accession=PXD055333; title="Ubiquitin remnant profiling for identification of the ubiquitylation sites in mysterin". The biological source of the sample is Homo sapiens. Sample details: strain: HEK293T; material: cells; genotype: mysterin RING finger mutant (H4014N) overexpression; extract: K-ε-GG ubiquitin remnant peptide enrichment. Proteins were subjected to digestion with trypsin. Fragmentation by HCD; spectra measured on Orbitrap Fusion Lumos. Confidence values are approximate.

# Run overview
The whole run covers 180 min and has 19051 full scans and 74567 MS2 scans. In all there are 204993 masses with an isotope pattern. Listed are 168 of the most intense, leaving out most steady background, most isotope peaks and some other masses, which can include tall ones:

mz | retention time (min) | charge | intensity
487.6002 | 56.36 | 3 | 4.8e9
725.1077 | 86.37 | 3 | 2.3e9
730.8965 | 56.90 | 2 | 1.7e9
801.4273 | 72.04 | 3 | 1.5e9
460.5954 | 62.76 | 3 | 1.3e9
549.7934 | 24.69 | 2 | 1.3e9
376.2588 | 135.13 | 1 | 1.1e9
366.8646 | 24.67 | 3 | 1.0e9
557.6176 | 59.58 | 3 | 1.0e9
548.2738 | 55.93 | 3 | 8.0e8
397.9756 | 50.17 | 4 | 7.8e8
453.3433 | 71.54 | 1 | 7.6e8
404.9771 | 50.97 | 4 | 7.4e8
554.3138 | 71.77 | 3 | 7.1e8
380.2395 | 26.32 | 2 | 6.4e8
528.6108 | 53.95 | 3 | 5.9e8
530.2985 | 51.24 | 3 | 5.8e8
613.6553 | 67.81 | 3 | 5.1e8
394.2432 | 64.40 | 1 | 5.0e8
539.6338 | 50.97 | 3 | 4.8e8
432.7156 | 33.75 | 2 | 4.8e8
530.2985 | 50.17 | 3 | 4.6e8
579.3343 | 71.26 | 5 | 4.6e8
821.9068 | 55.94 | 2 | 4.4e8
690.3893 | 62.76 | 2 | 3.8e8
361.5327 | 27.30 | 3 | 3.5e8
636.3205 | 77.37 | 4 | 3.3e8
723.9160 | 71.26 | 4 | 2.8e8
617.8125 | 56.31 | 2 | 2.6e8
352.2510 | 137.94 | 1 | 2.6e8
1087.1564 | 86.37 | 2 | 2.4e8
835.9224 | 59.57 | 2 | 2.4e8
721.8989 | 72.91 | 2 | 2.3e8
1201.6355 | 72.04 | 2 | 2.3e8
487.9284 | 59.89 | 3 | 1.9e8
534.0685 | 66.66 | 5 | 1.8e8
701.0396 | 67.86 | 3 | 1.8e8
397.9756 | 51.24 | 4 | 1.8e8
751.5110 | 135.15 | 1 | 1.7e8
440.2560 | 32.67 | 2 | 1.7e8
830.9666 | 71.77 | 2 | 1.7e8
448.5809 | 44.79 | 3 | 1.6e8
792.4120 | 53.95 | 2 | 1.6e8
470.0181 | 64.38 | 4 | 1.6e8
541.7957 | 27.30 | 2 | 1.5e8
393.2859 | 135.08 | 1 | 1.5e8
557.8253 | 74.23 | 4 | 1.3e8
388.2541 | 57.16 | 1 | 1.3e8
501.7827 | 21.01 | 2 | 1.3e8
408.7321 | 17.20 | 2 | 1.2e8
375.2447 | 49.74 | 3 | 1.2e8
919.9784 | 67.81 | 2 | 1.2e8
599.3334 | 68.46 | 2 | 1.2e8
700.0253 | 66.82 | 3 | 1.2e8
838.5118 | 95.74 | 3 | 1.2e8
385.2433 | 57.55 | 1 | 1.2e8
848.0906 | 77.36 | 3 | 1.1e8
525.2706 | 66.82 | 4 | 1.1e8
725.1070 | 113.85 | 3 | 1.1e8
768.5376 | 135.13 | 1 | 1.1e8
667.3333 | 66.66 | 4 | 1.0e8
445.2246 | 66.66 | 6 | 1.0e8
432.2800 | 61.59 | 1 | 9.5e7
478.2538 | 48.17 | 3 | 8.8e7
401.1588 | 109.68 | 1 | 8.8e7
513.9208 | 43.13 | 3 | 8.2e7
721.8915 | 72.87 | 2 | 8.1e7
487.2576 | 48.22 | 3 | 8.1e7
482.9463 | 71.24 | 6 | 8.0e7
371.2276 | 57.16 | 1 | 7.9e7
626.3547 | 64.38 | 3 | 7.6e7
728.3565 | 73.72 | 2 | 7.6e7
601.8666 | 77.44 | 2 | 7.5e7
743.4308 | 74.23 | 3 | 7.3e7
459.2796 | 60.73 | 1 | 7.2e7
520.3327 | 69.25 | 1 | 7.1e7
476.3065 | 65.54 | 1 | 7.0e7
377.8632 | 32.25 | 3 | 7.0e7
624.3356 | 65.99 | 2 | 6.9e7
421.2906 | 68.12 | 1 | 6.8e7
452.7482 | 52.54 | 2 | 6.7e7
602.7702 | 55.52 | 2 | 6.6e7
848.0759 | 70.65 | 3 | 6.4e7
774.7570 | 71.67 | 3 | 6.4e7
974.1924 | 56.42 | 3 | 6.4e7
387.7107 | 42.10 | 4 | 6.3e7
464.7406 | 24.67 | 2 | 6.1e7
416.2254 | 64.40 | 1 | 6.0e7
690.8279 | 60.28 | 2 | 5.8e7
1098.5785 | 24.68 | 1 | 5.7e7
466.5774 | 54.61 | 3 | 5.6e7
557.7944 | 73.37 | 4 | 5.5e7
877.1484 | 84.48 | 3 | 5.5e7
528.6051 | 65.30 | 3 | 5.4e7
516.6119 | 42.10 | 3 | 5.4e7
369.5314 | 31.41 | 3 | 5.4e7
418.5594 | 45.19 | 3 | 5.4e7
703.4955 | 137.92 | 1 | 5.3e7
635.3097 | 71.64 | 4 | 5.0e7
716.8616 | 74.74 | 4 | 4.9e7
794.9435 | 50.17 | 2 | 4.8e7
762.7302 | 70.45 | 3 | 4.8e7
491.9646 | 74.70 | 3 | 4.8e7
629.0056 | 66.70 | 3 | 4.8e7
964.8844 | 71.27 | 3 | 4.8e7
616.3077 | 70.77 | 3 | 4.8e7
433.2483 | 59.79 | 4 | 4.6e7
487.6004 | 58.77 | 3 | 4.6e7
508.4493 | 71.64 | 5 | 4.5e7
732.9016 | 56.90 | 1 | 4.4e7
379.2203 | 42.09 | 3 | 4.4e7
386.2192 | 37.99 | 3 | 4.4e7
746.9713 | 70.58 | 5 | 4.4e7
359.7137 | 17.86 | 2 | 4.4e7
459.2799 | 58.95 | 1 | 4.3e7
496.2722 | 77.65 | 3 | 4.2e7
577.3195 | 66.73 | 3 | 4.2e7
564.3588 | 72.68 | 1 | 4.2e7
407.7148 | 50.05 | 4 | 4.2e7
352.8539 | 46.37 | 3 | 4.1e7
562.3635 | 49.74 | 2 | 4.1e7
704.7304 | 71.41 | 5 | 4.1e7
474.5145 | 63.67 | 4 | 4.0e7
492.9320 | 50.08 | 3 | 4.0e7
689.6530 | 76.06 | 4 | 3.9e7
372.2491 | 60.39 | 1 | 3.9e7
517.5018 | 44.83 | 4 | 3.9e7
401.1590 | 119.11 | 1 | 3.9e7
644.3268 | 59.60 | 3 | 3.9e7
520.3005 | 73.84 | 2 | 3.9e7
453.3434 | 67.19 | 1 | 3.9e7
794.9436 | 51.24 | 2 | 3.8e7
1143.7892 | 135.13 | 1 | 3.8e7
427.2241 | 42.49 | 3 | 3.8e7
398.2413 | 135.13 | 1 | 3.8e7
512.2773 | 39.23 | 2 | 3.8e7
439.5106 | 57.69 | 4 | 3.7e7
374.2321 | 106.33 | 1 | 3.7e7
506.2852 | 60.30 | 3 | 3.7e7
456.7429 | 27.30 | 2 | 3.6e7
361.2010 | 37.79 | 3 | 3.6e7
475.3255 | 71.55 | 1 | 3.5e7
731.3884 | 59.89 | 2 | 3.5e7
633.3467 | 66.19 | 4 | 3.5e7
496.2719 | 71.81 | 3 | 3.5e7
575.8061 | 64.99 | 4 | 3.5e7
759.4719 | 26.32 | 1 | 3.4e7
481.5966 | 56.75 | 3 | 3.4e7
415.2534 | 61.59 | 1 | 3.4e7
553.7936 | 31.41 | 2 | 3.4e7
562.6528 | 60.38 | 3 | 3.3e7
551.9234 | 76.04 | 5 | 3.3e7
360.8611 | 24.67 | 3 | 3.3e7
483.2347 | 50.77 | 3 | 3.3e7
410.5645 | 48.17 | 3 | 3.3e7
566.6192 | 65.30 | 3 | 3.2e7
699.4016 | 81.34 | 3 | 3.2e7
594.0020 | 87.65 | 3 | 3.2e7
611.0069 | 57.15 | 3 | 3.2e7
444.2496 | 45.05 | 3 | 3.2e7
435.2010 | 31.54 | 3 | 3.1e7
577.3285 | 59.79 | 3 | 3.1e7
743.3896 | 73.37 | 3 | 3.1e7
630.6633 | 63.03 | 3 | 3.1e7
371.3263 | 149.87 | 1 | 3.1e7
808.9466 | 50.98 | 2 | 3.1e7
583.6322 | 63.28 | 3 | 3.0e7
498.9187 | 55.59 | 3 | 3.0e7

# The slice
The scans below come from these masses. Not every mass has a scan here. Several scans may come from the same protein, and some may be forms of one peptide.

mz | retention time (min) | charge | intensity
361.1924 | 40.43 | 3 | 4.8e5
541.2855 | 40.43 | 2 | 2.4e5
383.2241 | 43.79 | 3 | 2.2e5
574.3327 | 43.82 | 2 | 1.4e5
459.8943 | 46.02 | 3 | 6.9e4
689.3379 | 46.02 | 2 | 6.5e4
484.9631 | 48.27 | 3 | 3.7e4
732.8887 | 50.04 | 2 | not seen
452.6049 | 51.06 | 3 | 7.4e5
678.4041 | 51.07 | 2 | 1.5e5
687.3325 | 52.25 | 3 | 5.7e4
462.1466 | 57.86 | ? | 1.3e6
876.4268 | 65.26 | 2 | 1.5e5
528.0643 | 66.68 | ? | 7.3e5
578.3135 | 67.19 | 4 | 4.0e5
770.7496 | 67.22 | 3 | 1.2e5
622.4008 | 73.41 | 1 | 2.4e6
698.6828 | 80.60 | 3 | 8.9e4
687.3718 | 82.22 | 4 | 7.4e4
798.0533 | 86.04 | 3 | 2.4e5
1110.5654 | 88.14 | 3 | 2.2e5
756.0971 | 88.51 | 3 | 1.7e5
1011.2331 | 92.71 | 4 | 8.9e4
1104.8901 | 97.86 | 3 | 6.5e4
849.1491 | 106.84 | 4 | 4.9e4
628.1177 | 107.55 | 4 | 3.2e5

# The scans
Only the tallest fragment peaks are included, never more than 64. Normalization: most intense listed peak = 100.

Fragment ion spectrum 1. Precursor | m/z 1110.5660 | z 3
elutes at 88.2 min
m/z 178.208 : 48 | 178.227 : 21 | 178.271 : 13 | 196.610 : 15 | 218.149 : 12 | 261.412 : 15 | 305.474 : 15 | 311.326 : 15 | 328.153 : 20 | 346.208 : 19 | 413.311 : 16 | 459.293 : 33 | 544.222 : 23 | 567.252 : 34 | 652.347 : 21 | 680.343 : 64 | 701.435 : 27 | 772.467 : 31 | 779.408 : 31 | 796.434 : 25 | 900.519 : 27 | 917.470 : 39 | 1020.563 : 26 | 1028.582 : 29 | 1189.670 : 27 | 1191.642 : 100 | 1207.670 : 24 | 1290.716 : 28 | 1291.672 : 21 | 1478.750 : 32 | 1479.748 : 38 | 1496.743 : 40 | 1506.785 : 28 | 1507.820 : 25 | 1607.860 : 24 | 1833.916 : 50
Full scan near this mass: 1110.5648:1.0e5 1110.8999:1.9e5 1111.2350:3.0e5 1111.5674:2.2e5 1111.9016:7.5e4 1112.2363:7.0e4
Likeliest peptide: QPFPNIVQLGLC[Carbamidomethyl]EPETSEVYQQAK[GG]LQAK (confidence 99%)
From: Apoptotic protease-activating factor 1 (APAF1, O14727)
What each peak is:
m/z 178.208 : 48 <none> | 178.227 : 21 <none> | 178.271 : 13 <none> | 196.610 : 15 <none> | 218.149 : 12 <y_2> | 261.412 : 15 <none> | 305.474 : 15 <none> | 311.326 : 15 <none> | 328.153 : 20 <none> | 346.208 : 19 <y_3> | 413.311 : 16 <none> | 459.293 : 33 <y_4> | 544.222 : 23 <int PETSE> | 567.252 : 34 <b_5-NH3> | 652.347 : 21 <none> | 680.343 : 64 <b_6-NH3> | 701.435 : 27 <y_5> | 772.467 : 31 <y_6> | 779.408 : 31 <b_7-NH3> | 796.434 : 25 <b_7> | 900.519 : 27 <y_7> | 917.470 : 39 <y_15^2> | 1020.563 : 26 <b_9-NH3> | 1028.582 : 29 <y_8> | 1189.670 : 27 <b_11-H2O> | 1191.642 : 100 <y_9> | 1207.670 : 24 <b_11> | 1290.716 : 28 <y_10> | 1291.672 : 21 <none> | 1478.750 : 32 <b_13-H2O> | 1479.748 : 38 <b_13-NH3> | 1496.743 : 40 <b_13> | 1506.785 : 28 <y_12> | 1507.820 : 25 <none> | 1607.860 : 24 <y_13> | 1833.916 : 50 <y_15>

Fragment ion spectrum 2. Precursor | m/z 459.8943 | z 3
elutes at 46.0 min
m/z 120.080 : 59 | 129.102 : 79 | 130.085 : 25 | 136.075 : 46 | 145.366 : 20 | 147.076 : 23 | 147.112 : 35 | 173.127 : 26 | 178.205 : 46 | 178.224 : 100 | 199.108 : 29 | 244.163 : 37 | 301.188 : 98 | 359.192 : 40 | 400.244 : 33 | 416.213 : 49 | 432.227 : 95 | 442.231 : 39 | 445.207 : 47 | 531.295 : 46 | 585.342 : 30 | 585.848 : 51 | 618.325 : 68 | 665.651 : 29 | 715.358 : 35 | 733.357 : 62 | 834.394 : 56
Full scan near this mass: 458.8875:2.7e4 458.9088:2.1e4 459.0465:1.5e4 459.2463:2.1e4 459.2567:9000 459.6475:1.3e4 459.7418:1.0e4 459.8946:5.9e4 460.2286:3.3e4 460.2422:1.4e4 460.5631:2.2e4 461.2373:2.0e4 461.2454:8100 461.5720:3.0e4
Likeliest peptide: DK[GG]SVTDSVMGPK (confidence 99%)
From: Apoptotic protease-activating factor 1 (APAF1, O14727)
What each peak is:
m/z 120.080 : 59 <none> | 129.102 : 79 <y_1-H2O> | 130.085 : 25 <y_1-NH3> | 136.075 : 46 <none> | 145.366 : 20 <none> | 147.076 : 23 <none> | 147.112 : 35 <y_1> | 173.127 : 26 <none> | 178.205 : 46 <none> | 178.224 : 100 <none> | 199.108 : 29 <none> | 244.163 : 37 <y_2> | 301.188 : 98 <y_3> | 359.192 : 40 <none> | 400.244 : 33 <none> | 416.213 : 49 <none> | 432.227 : 95 <y_4> | 442.231 : 39 <none> | 445.207 : 47 <b_3> | 531.295 : 46 <y_5> | 585.342 : 30 <none> | 585.848 : 51 <none> | 618.325 : 68 <y_6> | 665.651 : 29 <none> | 715.358 : 35 <y_7-H2O> | 733.357 : 62 <y_7> | 834.394 : 56 <y_8>

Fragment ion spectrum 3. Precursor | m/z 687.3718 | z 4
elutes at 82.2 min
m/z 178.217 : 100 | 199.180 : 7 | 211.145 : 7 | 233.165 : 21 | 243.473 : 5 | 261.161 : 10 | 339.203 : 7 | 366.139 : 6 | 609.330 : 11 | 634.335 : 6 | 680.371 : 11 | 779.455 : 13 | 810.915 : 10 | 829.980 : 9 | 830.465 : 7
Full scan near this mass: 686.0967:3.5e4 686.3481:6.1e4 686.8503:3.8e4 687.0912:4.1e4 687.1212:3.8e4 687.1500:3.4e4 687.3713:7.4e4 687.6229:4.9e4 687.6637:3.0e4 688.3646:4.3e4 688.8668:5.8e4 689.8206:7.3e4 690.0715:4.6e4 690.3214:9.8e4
Likeliest peptide: FIAYQFTDTPLQIK[GG]SVVAPEHVK via the M+1 peak (confidence 60%)
From: Transcription elongation factor SPT5 (SUPT5H, O00267), if the peptide is right
What each peak is:
m/z 178.217 : 100 <none> | 199.180 : 7 <none> | 211.145 : 7 <none> | 233.165 : 21 <a_2> | 243.473 : 5 <none> | 261.161 : 10 <b_2> | 339.203 : 7 <int PLQ> | 366.139 : 6 <none> | 609.330 : 11 <y_5> | 634.335 : 6 <none> | 680.371 : 11 <y_6> | 779.455 : 13 <y_7> | 810.915 : 10 <none> | 829.980 : 9 <y_14^2> | 830.465 : 7 <none>

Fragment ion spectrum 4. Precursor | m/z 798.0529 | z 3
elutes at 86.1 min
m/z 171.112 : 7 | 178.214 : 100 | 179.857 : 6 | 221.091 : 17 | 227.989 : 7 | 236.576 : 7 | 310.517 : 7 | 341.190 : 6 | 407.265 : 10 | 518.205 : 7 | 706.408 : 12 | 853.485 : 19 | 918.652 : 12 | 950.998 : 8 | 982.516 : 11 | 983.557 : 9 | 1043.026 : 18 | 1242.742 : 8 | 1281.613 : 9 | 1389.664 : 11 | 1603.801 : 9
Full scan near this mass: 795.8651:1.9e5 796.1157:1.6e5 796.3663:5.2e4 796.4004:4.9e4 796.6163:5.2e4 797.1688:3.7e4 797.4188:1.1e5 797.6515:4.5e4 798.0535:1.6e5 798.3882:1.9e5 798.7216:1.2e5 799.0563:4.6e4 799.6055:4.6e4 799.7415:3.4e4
Likeliest peptide: YGSPGNVSK[GG]EYNEFAEVFLK (confidence 90%)
From: Importin-7 (IPO7, O95373)
What each peak is:
m/z 171.112 : 7 <none> | 178.214 : 100 <none> | 179.857 : 6 <none> | 221.091 : 17 <b_2> | 227.989 : 7 <none> | 236.576 : 7 <none> | 310.517 : 7 <none> | 341.190 : 6 <none> | 407.265 : 10 <y_3> | 518.205 : 7 <none> | 706.408 : 12 <y_6> | 853.485 : 19 <y_7> | 918.652 : 12 <none> | 950.998 : 8 <none> | 982.516 : 11 <y_8> | 983.557 : 9 <none> | 1043.026 : 18 <y_17^2> | 1242.742 : 8 <none> | 1281.613 : 9 <none> | 1389.664 : 11 <none> | 1603.801 : 9 <none>

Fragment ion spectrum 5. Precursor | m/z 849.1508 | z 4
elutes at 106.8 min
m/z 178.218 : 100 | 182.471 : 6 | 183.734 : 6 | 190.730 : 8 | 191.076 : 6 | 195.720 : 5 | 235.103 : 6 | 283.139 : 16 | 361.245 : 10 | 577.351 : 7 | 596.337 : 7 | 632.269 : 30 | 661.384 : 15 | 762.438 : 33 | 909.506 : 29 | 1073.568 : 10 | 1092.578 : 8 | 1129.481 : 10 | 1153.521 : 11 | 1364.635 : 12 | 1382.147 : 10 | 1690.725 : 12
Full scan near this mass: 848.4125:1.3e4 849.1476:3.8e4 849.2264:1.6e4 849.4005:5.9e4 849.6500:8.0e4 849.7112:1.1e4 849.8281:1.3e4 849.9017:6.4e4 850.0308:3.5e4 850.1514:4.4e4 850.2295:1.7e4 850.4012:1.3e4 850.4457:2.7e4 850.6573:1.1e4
Likeliest peptide: FSDPGQPMSFVLEFHFEPNDYFTNSVLTK (confidence 60%)
From: Nucleosome assembly protein 1-like 4 (NAP1L4, Q99733), if the peptide is right
What each peak is:
m/z 178.218 : 100 <none> | 182.471 : 6 <none> | 183.734 : 6 <none> | 190.730 : 8 <none> | 191.076 : 6 <none> | 195.720 : 5 <none> | 235.103 : 6 <none> | 283.139 : 16 <int PGQ> | 361.245 : 10 <y_3> | 577.351 : 7 <none> | 596.337 : 7 <none> | 632.269 : 30 <b_6> | 661.384 : 15 <y_6> | 762.438 : 33 <y_7> | 909.506 : 29 <y_8> | 1073.568 : 10 <none> | 1092.578 : 8 <none> | 1129.481 : 10 <none> | 1153.521 : 11 <none> | 1364.635 : 12 <none> | 1382.147 : 10 <none> | 1690.725 : 12 <none>

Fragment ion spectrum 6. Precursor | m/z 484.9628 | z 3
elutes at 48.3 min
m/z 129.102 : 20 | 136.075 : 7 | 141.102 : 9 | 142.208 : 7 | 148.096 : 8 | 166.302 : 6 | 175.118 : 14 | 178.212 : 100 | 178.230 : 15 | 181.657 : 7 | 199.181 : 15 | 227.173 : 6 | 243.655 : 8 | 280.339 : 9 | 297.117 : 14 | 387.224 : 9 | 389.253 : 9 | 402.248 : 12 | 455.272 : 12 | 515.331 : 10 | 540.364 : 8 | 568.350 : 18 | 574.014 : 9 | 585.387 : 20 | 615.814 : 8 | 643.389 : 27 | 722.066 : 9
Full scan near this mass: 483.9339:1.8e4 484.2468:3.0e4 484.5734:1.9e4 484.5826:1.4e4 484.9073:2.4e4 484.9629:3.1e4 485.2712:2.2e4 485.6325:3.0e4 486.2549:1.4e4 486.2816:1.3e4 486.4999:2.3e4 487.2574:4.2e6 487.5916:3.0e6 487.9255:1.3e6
Likeliest peptide: RINALK[GG]QLQVR (confidence 99%)
From: Nucleosome assembly protein 1-like 4 (NAP1L4, Q99733)
What each peak is:
m/z 129.102 : 20 <none> | 136.075 : 7 <none> | 141.102 : 9 <none> | 142.208 : 7 <none> | 148.096 : 8 <none> | 166.302 : 6 <none> | 175.118 : 14 <y_1> | 178.212 : 100 <none> | 178.230 : 15 <none> | 181.657 : 7 <none> | 199.181 : 15 <none> | 227.173 : 6 <none> | 243.655 : 8 <none> | 280.339 : 9 <none> | 297.117 : 14 <none> | 387.224 : 9 <none> | 389.253 : 9 <none> | 402.248 : 12 <y_3> | 455.272 : 12 <b_4> | 515.331 : 10 <y_4> | 540.364 : 8 <a_5> | 568.350 : 18 <b_5> | 574.014 : 9 <none> | 585.387 : 20 <none> | 615.814 : 8 <none> | 643.389 : 27 <y_5> | 722.066 : 9 <none>

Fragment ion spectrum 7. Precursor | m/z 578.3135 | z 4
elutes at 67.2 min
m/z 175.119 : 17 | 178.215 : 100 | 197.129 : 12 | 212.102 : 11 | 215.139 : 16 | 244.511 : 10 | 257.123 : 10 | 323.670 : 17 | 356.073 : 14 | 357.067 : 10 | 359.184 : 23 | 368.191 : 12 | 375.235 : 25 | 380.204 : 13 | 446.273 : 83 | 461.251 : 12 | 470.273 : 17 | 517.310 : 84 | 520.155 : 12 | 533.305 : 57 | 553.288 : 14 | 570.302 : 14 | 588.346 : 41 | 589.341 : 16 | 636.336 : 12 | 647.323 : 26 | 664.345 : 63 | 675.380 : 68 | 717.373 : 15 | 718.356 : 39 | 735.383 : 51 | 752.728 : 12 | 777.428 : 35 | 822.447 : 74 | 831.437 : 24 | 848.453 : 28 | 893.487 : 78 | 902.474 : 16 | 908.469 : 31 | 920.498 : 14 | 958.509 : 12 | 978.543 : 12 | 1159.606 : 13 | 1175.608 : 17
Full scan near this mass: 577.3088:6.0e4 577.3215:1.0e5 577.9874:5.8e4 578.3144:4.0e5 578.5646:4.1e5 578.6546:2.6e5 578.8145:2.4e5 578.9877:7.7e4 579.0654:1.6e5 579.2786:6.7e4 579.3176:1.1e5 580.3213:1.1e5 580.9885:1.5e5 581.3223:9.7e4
Likeliest peptide: QVLHGEALAGQAK[GG]AFSAAASLR (confidence 99%)
From: Adenylyltransferase and sulfurtransferase MOCS3 (MOCS3, O95396)
What each peak is:
m/z 175.119 : 17 <y_1> | 178.215 : 100 <none> | 197.129 : 12 <none> | 212.102 : 11 <none> | 215.139 : 16 <none> | 244.511 : 10 <none> | 257.123 : 10 <int AGQ> | 323.670 : 17 <b_6-H2O^2> | 356.073 : 14 <none> | 357.067 : 10 <none> | 359.184 : 23 <b_7-H2O^2> | 368.191 : 12 <b_7^2> | 375.235 : 25 <y_3> | 380.204 : 13 <none> | 446.273 : 83 <y_4> | 461.251 : 12 <b_4-NH3> | 470.273 : 17 <none> | 517.310 : 84 <y_5> | 520.155 : 12 <none> | 533.305 : 57 <none> | 553.288 : 14 <none> | 570.302 : 14 <none> | 588.346 : 41 <y_6> | 589.341 : 16 <none> | 636.336 : 12 <none> | 647.323 : 26 <b_6-NH3> | 664.345 : 63 <b_6> | 675.380 : 68 <y_7> | 717.373 : 15 <b_7-H2O> | 718.356 : 39 <b_7-NH3> | 735.383 : 51 <b_7> | 752.728 : 12 <none> | 777.428 : 35 <none> | 822.447 : 74 <y_8> | 831.437 : 24 <b_8-NH3> | 848.453 : 28 <none> | 893.487 : 78 <y_9> | 902.474 : 16 <b_9-NH3> | 908.469 : 31 <y_18-NH3^2> | 920.498 : 14 <none> | 958.509 : 12 <b_10-H2O> | 978.543 : 12 <none> | 1159.606 : 13 <none> | 1175.608 : 17 <b_12>

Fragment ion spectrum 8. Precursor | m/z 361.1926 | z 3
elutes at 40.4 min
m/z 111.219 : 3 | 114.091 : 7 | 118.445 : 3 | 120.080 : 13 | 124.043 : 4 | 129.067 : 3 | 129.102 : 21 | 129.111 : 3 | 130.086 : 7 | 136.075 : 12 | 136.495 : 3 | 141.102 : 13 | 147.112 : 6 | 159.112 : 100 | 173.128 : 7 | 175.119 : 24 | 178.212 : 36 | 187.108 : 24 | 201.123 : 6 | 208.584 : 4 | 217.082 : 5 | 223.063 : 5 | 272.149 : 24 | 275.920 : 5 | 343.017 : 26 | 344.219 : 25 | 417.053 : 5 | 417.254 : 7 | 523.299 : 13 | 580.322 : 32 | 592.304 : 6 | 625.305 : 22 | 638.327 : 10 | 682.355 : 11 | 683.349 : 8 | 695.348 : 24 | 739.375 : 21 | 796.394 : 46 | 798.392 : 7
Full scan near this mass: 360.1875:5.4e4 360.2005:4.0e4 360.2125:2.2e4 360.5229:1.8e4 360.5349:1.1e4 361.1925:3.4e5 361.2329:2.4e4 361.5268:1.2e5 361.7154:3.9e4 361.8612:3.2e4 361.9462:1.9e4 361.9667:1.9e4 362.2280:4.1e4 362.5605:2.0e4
Likeliest peptide: VSVTDYK[GG]R (confidence 99%)
From: Adenylyltransferase and sulfurtransferase MOCS3 (MOCS3, O95396)
What each peak is:
m/z 111.219 : 3 <none> | 114.091 : 7 <none> | 118.445 : 3 <none> | 120.080 : 13 <none> | 124.043 : 4 <none> | 129.067 : 3 <none> | 129.102 : 21 <none> | 129.111 : 3 <none> | 130.086 : 7 <none> | 136.075 : 12 <immonium Y> | 136.495 : 3 <none> | 141.102 : 13 <none> | 147.112 : 6 <none> | 159.112 : 100 <a_2> | 173.128 : 7 <int VT-CO> | 175.119 : 24 <y_1> | 178.212 : 36 <none> | 187.108 : 24 <b_2> | 201.123 : 6 <int VT> | 208.584 : 4 <none> | 217.082 : 5 <int TD> | 223.063 : 5 <none> | 272.149 : 24 <none> | 275.920 : 5 <none> | 343.017 : 26 <none> | 344.219 : 25 <none> | 417.053 : 5 <none> | 417.254 : 7 <y_2> | 523.299 : 13 <none> | 580.322 : 32 <y_3> | 592.304 : 6 <none> | 625.305 : 22 <none> | 638.327 : 10 <none> | 682.355 : 11 <none> | 683.349 : 8 <none> | 695.348 : 24 <y_4> | 739.375 : 21 <none> | 796.394 : 46 <y_5> | 798.392 : 7 <none>

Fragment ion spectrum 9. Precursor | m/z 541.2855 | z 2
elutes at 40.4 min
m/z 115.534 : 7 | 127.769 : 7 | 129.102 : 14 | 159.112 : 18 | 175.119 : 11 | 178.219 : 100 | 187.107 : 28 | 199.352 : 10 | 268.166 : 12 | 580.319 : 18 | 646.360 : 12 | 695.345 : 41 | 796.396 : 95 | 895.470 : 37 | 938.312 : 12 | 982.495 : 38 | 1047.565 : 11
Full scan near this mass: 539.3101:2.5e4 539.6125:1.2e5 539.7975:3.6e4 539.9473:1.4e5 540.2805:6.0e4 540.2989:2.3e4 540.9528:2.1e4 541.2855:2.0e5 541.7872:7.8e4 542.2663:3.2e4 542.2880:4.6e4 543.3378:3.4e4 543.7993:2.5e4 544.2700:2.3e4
Same neutral mass as scan 8, in a different charge state and at about the same time. Shared peaks include that scan's b_2, y_1, y_3, y_4 and y_5.
Likeliest peptide: VSVTDYK[GG]R (confidence 99%)
From: Adenylyltransferase and sulfurtransferase MOCS3 (MOCS3, O95396)
What each peak is:
m/z 115.534 : 7 <none> | 127.769 : 7 <none> | 129.102 : 14 <none> | 159.112 : 18 <a_2> | 175.119 : 11 <y_1> | 178.219 : 100 <none> | 187.107 : 28 <b_2> | 199.352 : 10 <none> | 268.166 : 12 <b_3-H2O> | 580.319 : 18 <y_3> | 646.360 : 12 <none> | 695.345 : 41 <y_4> | 796.396 : 95 <y_5> | 895.470 : 37 <y_6> | 938.312 : 12 <none> | 982.495 : 38 <y_7> | 1047.565 : 11 <none>

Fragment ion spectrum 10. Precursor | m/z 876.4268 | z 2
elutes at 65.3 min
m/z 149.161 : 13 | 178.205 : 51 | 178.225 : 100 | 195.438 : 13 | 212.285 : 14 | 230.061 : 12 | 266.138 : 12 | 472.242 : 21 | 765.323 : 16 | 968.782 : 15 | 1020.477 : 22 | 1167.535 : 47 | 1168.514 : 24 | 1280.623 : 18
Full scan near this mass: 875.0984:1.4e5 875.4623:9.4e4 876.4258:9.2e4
Likeliest peptide: DITAALFSK[GG]NDGEEK (confidence 55%); else DITAALFSKNDGEEK[GG] (confidence 5%)
Too few site-determining ions to place the modification firmly.
From: WD and tetratricopeptide repeats protein 1 (WDTC1, Q8N5D0), if the peptide is right
What each peak is (first sequence):
m/z 149.161 : 13 <none> | 178.205 : 51 <none> | 178.225 : 100 <none> | 195.438 : 13 <none> | 212.285 : 14 <none> | 230.061 : 12 <none> | 266.138 : 12 <none> | 472.242 : 21 <b_5> | 765.323 : 16 <none> | 968.782 : 15 <none> | 1020.477 : 22 <y_8> | 1167.535 : 47 <y_9> | 1168.514 : 24 <none> | 1280.623 : 18 <y_10>

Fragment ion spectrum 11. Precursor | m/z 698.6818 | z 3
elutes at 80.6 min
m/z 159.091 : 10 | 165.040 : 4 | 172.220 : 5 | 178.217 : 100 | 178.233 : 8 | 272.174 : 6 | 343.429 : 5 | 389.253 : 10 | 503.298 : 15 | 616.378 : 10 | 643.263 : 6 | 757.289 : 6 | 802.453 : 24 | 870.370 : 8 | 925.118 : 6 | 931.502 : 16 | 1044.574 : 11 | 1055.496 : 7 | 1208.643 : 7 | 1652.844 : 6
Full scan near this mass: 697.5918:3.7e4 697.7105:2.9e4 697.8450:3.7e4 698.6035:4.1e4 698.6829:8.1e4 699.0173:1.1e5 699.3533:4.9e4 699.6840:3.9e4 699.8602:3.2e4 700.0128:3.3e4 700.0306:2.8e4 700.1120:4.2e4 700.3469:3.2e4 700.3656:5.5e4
Likeliest peptide: QEVDNGMLYLEWINK[GG]K (confidence 90%)
From: Apoptotic protease-activating factor 1 (APAF1, O14727)
What each peak is:
m/z 159.091 : 10 <immonium W> | 165.040 : 4 <none> | 172.220 : 5 <none> | 178.217 : 100 <none> | 178.233 : 8 <none> | 272.174 : 6 <none> | 343.429 : 5 <none> | 389.253 : 10 <y_2> | 503.298 : 15 <y_3> | 616.378 : 10 <y_4> | 643.263 : 6 <b_6> | 757.289 : 6 <b_7-NH3> | 802.453 : 24 <y_5> | 870.370 : 8 <b_8-NH3> | 925.118 : 6 <none> | 931.502 : 16 <y_6> | 1044.574 : 11 <y_7> | 1055.496 : 7 <none> | 1208.643 : 7 <none> | 1652.844 : 6 <none>

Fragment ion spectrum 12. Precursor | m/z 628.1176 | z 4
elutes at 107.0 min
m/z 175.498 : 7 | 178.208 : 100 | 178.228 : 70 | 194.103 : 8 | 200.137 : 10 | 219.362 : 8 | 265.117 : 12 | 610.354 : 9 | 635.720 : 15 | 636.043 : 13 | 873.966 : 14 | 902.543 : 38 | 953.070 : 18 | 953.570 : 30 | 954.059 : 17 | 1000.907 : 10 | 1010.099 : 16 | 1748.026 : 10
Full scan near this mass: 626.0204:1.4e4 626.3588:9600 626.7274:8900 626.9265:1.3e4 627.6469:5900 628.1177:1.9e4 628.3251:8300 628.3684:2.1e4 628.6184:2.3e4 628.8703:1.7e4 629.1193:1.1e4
Likeliest peptide: AKEYITPFIRPVMQALLHIIR (confidence 60%)
From: Importin-7 (IPO7, O95373), if the peptide is right
What each peak is:
m/z 175.498 : 7 <none> | 178.208 : 100 <none> | 178.228 : 70 <none> | 194.103 : 8 <none> | 200.137 : 10 <b_2> | 219.362 : 8 <none> | 265.117 : 12 <none> | 610.354 : 9 <b_10^2> | 635.720 : 15 <y_16^3> | 636.043 : 13 <none> | 873.966 : 14 <none> | 902.543 : 38 <y_15^2> | 953.070 : 18 <y_16^2> | 953.570 : 30 <y_16^2 13C> | 954.059 : 17 <none> | 1000.907 : 10 <none> | 1010.099 : 16 <none> | 1748.026 : 10 <none>

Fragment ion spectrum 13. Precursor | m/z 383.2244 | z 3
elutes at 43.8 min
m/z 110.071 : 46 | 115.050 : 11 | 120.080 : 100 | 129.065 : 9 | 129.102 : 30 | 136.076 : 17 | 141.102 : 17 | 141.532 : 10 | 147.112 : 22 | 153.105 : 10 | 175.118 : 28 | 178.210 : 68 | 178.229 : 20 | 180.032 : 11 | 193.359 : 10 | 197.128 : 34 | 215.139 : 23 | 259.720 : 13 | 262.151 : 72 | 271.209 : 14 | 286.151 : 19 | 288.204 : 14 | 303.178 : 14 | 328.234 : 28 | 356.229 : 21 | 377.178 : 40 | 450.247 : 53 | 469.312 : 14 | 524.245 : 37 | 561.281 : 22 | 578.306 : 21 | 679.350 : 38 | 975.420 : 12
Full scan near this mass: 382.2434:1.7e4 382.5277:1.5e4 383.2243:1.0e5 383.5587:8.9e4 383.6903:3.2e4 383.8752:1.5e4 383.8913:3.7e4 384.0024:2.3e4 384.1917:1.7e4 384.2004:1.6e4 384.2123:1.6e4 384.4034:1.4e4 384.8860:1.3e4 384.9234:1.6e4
Likeliest peptide: K[GG]IITQFQR (confidence 99%)
From: Apoptotic protease-activating factor 1 (APAF1, O14727)
What each peak is:
m/z 110.071 : 46 <none> | 115.050 : 11 <none> | 120.080 : 100 <immonium F> | 129.065 : 9 <none> | 129.102 : 30 <none> | 136.076 : 17 <none> | 141.102 : 17 <none> | 141.532 : 10 <none> | 147.112 : 22 <none> | 153.105 : 10 <none> | 175.118 : 28 <y_1> | 178.210 : 68 <none> | 178.229 : 20 <none> | 180.032 : 11 <none> | 193.359 : 10 <none> | 197.128 : 34 <none> | 215.139 : 23 <none> | 259.720 : 13 <none> | 262.151 : 72 <none> | 271.209 : 14 <none> | 286.151 : 19 <y_2-NH3> | 288.204 : 14 <none> | 303.178 : 14 <y_2> | 328.234 : 28 <a_2> | 356.229 : 21 <b_2> | 377.178 : 40 <none> | 450.247 : 53 <y_3> | 469.312 : 14 <b_3> | 524.245 : 37 <none> | 561.281 : 22 <y_4-NH3> | 578.306 : 21 <y_4> | 679.350 : 38 <y_5> | 975.420 : 12 <none>

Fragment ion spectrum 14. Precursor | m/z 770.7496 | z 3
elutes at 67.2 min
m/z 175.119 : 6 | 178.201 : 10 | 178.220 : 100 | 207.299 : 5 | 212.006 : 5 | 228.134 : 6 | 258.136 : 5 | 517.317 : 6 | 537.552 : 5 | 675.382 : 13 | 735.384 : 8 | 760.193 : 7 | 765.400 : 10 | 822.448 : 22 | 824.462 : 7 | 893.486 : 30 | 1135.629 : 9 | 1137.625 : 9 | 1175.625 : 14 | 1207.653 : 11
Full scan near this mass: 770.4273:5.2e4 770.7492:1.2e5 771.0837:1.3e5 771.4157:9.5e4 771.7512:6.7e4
Same neutral mass as scan 7, at another charge and at about the same time. The peaks in common include scan 7's b_7, b_12, y_1, y_5, y_7, y_8 and y_9.
Likeliest peptide: QVLHGEALAGQAK[GG]AFSAAASLR (confidence 90%)
From: Adenylyltransferase and sulfurtransferase MOCS3 (MOCS3, O95396)
What each peak is:
m/z 175.119 : 6 <y_1> | 178.201 : 10 <none> | 178.220 : 100 <none> | 207.299 : 5 <none> | 212.006 : 5 <none> | 228.134 : 6 <b_2> | 258.136 : 5 <none> | 517.317 : 6 <y_5> | 537.552 : 5 <none> | 675.382 : 13 <y_7> | 735.384 : 8 <b_7> | 760.193 : 7 <none> | 765.400 : 10 <none> | 822.448 : 22 <y_8> | 824.462 : 7 <none> | 893.486 : 30 <y_9> | 1135.629 : 9 <y_10> | 1137.625 : 9 <none> | 1175.625 : 14 <b_12> | 1207.653 : 11 <none>

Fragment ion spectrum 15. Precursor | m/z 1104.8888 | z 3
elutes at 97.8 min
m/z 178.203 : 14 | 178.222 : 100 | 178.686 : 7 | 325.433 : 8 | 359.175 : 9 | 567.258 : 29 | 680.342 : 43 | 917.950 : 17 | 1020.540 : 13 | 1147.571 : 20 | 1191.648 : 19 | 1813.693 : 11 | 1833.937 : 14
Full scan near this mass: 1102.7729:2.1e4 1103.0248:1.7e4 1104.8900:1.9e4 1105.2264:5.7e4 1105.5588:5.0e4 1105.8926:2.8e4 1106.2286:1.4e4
Likeliest peptide: [Gln->pyro-Glu]-QPFPNIVQLGLC[Carbamidomethyl]EPETSEVYQQAK[GG]LQAK (confidence 55%)
From: Apoptotic protease-activating factor 1 (APAF1, O14727), if the peptide is right
What each peak is:
m/z 178.203 : 14 <none> | 178.222 : 100 <none> | 178.686 : 7 <none> | 325.433 : 8 <none> | 359.175 : 9 <int FPN> | 567.258 : 29 <b_5> | 680.342 : 43 <b_6> | 917.950 : 17 <none> | 1020.540 : 13 <none> | 1147.571 : 20 <none> | 1191.648 : 19 <y_9> | 1813.693 : 11 <none> | 1833.937 : 14 <y_15>

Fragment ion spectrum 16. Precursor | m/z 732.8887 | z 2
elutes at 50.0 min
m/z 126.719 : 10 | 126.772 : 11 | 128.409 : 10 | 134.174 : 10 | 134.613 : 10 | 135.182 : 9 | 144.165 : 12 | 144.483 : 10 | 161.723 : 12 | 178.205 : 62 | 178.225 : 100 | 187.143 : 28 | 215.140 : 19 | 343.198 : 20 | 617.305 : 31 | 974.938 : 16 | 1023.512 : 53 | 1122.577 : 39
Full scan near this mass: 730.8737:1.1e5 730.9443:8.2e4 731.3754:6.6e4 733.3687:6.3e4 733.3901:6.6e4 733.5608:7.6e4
Likeliest peptide: TLQVFK[GG]AETGEK (confidence 50%); else TLQVFKAETGEK[GG] (confidence 40%)
Too few site-determining ions to place the modification firmly.
From: Apoptotic protease-activating factor 1 (APAF1, O14727)
What each peak is (first sequence):
m/z 126.719 : 10 <none> | 126.772 : 11 <none> | 128.409 : 10 <none> | 134.174 : 10 <none> | 134.613 : 10 <none> | 135.182 : 9 <none> | 144.165 : 12 <none> | 144.483 : 10 <none> | 161.723 : 12 <none> | 178.205 : 62 <none> | 178.225 : 100 <none> | 187.143 : 28 <a_2> | 215.140 : 19 <b_2> | 343.198 : 20 <b_3> | 617.305 : 31 <y_10-NH3^2> | 974.938 : 16 <none> | 1023.512 : 53 <y_8> | 1122.577 : 39 <y_9>

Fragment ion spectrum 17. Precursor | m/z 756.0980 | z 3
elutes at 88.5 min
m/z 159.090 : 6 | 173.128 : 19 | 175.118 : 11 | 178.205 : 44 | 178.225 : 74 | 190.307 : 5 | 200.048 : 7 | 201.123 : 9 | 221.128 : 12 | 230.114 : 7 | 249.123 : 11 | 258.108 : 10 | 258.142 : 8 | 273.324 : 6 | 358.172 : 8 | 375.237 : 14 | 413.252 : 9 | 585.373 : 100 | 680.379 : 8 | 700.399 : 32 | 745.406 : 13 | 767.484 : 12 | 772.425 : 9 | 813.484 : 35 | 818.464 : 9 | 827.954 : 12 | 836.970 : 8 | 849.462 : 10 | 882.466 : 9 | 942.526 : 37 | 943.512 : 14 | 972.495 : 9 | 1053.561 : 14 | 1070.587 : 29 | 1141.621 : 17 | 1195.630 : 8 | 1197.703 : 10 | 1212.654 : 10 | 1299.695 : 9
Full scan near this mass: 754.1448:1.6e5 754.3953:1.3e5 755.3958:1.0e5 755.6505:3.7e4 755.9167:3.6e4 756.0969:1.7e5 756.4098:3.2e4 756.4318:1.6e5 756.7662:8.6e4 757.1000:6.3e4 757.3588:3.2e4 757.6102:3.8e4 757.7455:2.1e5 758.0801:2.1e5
Likeliest peptide: AVK[GG]ILQSLSAAQELDPLTVR (confidence 99%)
From: Adenylyltransferase and sulfurtransferase MOCS3 (MOCS3, O95396)
What each peak is:
m/z 159.090 : 6 <none> | 173.128 : 19 <int SL-CO> | 175.118 : 11 <y_1> | 178.205 : 44 <none> | 178.225 : 74 <none> | 190.307 : 5 <none> | 200.048 : 7 <none> | 201.123 : 9 <int SL> | 221.128 : 12 <none> | 230.114 : 7 <int SAA> | 249.123 : 11 <none> | 258.108 : 10 <int QE> | 258.142 : 8 <none> | 273.324 : 6 <none> | 358.172 : 8 <int SAAQ> | 375.237 : 14 <y_3> | 413.252 : 9 <b_3> | 585.373 : 100 <y_5> | 680.379 : 8 <none> | 700.399 : 32 <y_6> | 745.406 : 13 <none> | 767.484 : 12 <b_6> | 772.425 : 9 <none> | 813.484 : 35 <y_7> | 818.464 : 9 <none> | 827.954 : 12 <none> | 836.970 : 8 <none> | 849.462 : 10 <none> | 882.466 : 9 <none> | 942.526 : 37 <y_8> | 943.512 : 14 <none> | 972.495 : 9 <none> | 1053.561 : 14 <y_9-NH3> | 1070.587 : 29 <y_9> | 1141.621 : 17 <y_10> | 1195.630 : 8 <y_11-NH3> | 1197.703 : 10 <none> | 1212.654 : 10 <y_11> | 1299.695 : 9 <y_12>

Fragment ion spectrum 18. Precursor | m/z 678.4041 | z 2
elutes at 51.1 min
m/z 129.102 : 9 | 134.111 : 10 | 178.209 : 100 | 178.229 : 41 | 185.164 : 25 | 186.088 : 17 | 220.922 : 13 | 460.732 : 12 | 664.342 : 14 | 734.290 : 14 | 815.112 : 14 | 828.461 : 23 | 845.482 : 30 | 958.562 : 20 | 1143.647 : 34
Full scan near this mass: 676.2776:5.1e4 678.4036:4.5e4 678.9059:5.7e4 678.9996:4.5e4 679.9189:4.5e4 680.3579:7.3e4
Likeliest peptide: LVNAIQQK[GG]LSK (confidence 85%)
From: Apoptotic protease-activating factor 1 (APAF1, O14727)
What each peak is:
m/z 129.102 : 9 <y_1-H2O> | 134.111 : 10 <none> | 178.209 : 100 <none> | 178.229 : 41 <none> | 185.164 : 25 <a_2> | 186.088 : 17 <none> | 220.922 : 13 <none> | 460.732 : 12 <none> | 664.342 : 14 <none> | 734.290 : 14 <none> | 815.112 : 14 <none> | 828.461 : 23 <y_6-NH3> | 845.482 : 30 <y_6> | 958.562 : 20 <y_7> | 1143.647 : 34 <y_9>

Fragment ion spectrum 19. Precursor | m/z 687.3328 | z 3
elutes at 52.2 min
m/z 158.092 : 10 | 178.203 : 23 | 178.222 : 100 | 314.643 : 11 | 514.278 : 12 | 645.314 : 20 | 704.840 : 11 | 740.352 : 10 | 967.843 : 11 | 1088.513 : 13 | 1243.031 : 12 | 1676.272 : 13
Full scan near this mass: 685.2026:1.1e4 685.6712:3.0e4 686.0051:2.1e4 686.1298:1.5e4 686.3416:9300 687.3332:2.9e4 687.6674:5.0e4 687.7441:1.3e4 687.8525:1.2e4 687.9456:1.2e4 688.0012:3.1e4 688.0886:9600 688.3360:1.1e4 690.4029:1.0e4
Likeliest peptide: NASNTEK[GG]LTDQVMQNPR (confidence 60%)
From: Nucleosome assembly protein 1-like 4 (NAP1L4, Q99733), if the peptide is right
What each peak is:
m/z 158.092 : 10 <a_2> | 178.203 : 23 <none> | 178.222 : 100 <none> | 314.643 : 11 <y_5-NH3^2> | 514.278 : 12 <y_4> | 645.314 : 20 <y_5> | 704.840 : 11 <none> | 740.352 : 10 <none> | 967.843 : 11 <none> | 1088.513 : 13 <y_9> | 1243.031 : 12 <none> | 1676.272 : 13 <none>

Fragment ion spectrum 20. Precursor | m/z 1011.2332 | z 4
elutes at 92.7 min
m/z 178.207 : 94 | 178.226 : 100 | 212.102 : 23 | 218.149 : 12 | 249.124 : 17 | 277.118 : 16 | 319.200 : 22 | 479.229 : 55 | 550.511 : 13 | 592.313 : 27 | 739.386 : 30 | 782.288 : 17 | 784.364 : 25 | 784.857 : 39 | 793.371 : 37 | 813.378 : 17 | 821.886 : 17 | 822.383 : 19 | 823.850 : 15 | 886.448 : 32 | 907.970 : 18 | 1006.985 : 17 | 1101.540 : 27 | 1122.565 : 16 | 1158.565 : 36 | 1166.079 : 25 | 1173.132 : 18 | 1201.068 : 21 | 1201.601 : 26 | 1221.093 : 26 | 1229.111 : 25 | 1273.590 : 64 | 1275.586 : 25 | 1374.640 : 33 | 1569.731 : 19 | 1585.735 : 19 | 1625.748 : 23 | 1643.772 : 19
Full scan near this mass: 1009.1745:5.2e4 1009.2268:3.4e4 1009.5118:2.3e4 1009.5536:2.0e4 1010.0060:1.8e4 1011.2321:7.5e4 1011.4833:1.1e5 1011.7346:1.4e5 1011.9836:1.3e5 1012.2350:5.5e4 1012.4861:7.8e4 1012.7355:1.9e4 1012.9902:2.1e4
Likeliest peptide: FDDENLIRK[GG]HTGSGILSM[Oxidation]ANAGPNTNGSQFFIC[Carbamidomethyl]TAK (confidence 90%)
From: Peptidyl-prolyl cis-trans isomerase A-like 4C (PPIAL4C, A0A0B4J2A2) (or a close relative)
What each peak is:
m/z 178.207 : 94 <none> | 178.226 : 100 <none> | 212.102 : 23 <none> | 218.149 : 12 <y_2> | 249.124 : 17 <none> | 277.118 : 16 <none> | 319.200 : 22 <y_3> | 479.229 : 55 <y_4> | 550.511 : 13 <none> | 592.313 : 27 <y_5> | 739.386 : 30 <y_6> | 782.288 : 17 <none> | 784.364 : 25 <y_14-NH3^2> | 784.857 : 39 <none> | 793.371 : 37 <none> | 813.378 : 17 <none> | 821.886 : 17 <none> | 822.383 : 19 <none> | 823.850 : 15 <none> | 886.448 : 32 <y_7> | 907.970 : 18 <none> | 1006.985 : 17 <precursor-NH3^4> | 1101.540 : 27 <y_9> | 1122.565 : 16 <none> | 1158.565 : 36 <y_10> | 1166.079 : 25 <none> | 1173.132 : 18 <none> | 1201.068 : 21 <b_21^2> | 1201.601 : 26 <none> | 1221.093 : 26 <b_22-NH3^2> | 1229.111 : 25 <none> | 1273.590 : 64 <none> | 1275.586 : 25 <b_34^3> | 1374.640 : 33 <none> | 1569.731 : 19 <b_29-H2O^2> | 1585.735 : 19 <none> | 1625.748 : 23 <none> | 1643.772 : 19 <b_30-NH3^2>

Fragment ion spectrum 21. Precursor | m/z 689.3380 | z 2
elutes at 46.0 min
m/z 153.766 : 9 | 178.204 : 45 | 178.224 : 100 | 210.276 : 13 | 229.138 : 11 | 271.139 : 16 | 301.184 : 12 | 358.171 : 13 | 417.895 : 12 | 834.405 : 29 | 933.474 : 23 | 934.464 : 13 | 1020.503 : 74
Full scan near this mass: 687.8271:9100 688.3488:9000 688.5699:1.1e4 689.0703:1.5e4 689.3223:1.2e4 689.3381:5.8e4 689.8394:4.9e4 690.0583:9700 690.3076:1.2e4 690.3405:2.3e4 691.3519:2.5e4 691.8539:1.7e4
Likeliest peptide: DK[GG]SVTDSVMGPK (confidence 90%)
From: Apoptotic protease-activating factor 1 (APAF1, O14727)
What each peak is:
m/z 153.766 : 9 <none> | 178.204 : 45 <none> | 178.224 : 100 <none> | 210.276 : 13 <none> | 229.138 : 11 <none> | 271.139 : 16 <none> | 301.184 : 12 <y_3> | 358.171 : 13 <b_2> | 417.895 : 12 <none> | 834.405 : 29 <y_8> | 933.474 : 23 <y_9> | 934.464 : 13 <none> | 1020.503 : 74 <y_10>

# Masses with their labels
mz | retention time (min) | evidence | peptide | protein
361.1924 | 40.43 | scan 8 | VSVTDYK[GG]R | MOCS3
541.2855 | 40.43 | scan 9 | VSVTDYK[GG]R | MOCS3
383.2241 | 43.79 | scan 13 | K[GG]IITQFQR | APAF1
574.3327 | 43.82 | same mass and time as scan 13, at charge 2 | K[GG]IITQFQR | APAF1
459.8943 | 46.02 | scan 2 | DK[GG]SVTDSVMGPK | APAF1
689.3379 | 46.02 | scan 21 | DK[GG]SVTDSVMGPK | APAF1
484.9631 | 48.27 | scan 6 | RINALK[GG]QLQVR | NAP1L4
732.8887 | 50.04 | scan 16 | TLQVFK[GG]AETGEK (site uncertain) | APAF1
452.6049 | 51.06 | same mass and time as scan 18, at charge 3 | LVNAIQQK[GG]LSK | APAF1
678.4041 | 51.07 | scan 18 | LVNAIQQK[GG]LSK | APAF1
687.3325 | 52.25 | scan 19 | NASNTEK[GG]LTDQVMQNPR (uncertain) | NAP1L4, if the peptide is right
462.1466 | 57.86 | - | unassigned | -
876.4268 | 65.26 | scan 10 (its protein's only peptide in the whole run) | DITAALFSK[GG]NDGEEK (uncertain) | WDTC1, if the peptide is right (rests on one peptide)
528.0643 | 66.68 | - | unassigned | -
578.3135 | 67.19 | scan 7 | QVLHGEALAGQAK[GG]AFSAAASLR | MOCS3
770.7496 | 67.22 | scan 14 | QVLHGEALAGQAK[GG]AFSAAASLR | MOCS3
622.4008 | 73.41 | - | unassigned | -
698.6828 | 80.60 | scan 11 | QEVDNGMLYLEWINK[GG]K | APAF1
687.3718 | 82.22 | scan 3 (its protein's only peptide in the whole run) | FIAYQFTDTPLQIK[GG]SVVAPEHVK via the M+1 peak (uncertain) | SUPT5H, if the peptide is right (rests on one peptide)
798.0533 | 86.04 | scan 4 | YGSPGNVSK[GG]EYNEFAEVFLK | IPO7
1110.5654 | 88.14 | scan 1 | QPFPNIVQLGLC[Carbamidomethyl]EPETSEVYQQAK[GG]LQAK | APAF1
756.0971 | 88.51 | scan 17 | AVK[GG]ILQSLSAAQELDPLTVR | MOCS3
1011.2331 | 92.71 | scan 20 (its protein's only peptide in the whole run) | FDDENLIRK[GG]HTGSGILSM[Oxidation]ANAGPNTNGSQFFIC[Carbamidomethyl]TAK | PPIAL4C (or a close relative) (rests on one peptide)
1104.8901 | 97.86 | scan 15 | [Gln->pyro-Glu]-QPFPNIVQLGLC[Carbamidomethyl]EPETSEVYQQAK[GG]LQAK (uncertain) | APAF1, if the peptide is right
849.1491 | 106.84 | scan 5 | FSDPGQPMSFVLEFHFEPNDYFTNSVLTK (uncertain) | NAP1L4, if the peptide is right
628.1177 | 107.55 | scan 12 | AKEYITPFIRPVMQALLHIIR (uncertain) | IPO7, if the peptide is right

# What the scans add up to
- Scans 1, 2, 11, 13, 16, 18 and 21: 6 peptides of Apoptotic protease-activating factor 1 (APAF1, O14727). These scans cover residues 132-142, 266-277, 459-466, 558-601 and 638-649 of its 1248 residues. Scan 15 may belong here too.
- Scans 7, 8, 9, 14 and 17: 3 peptides of Adenylyltransferase and sulfurtransferase MOCS3 (MOCS3, O95396). These scans cover residues 125-146, 336-343 and 421-440 of its 460 residues.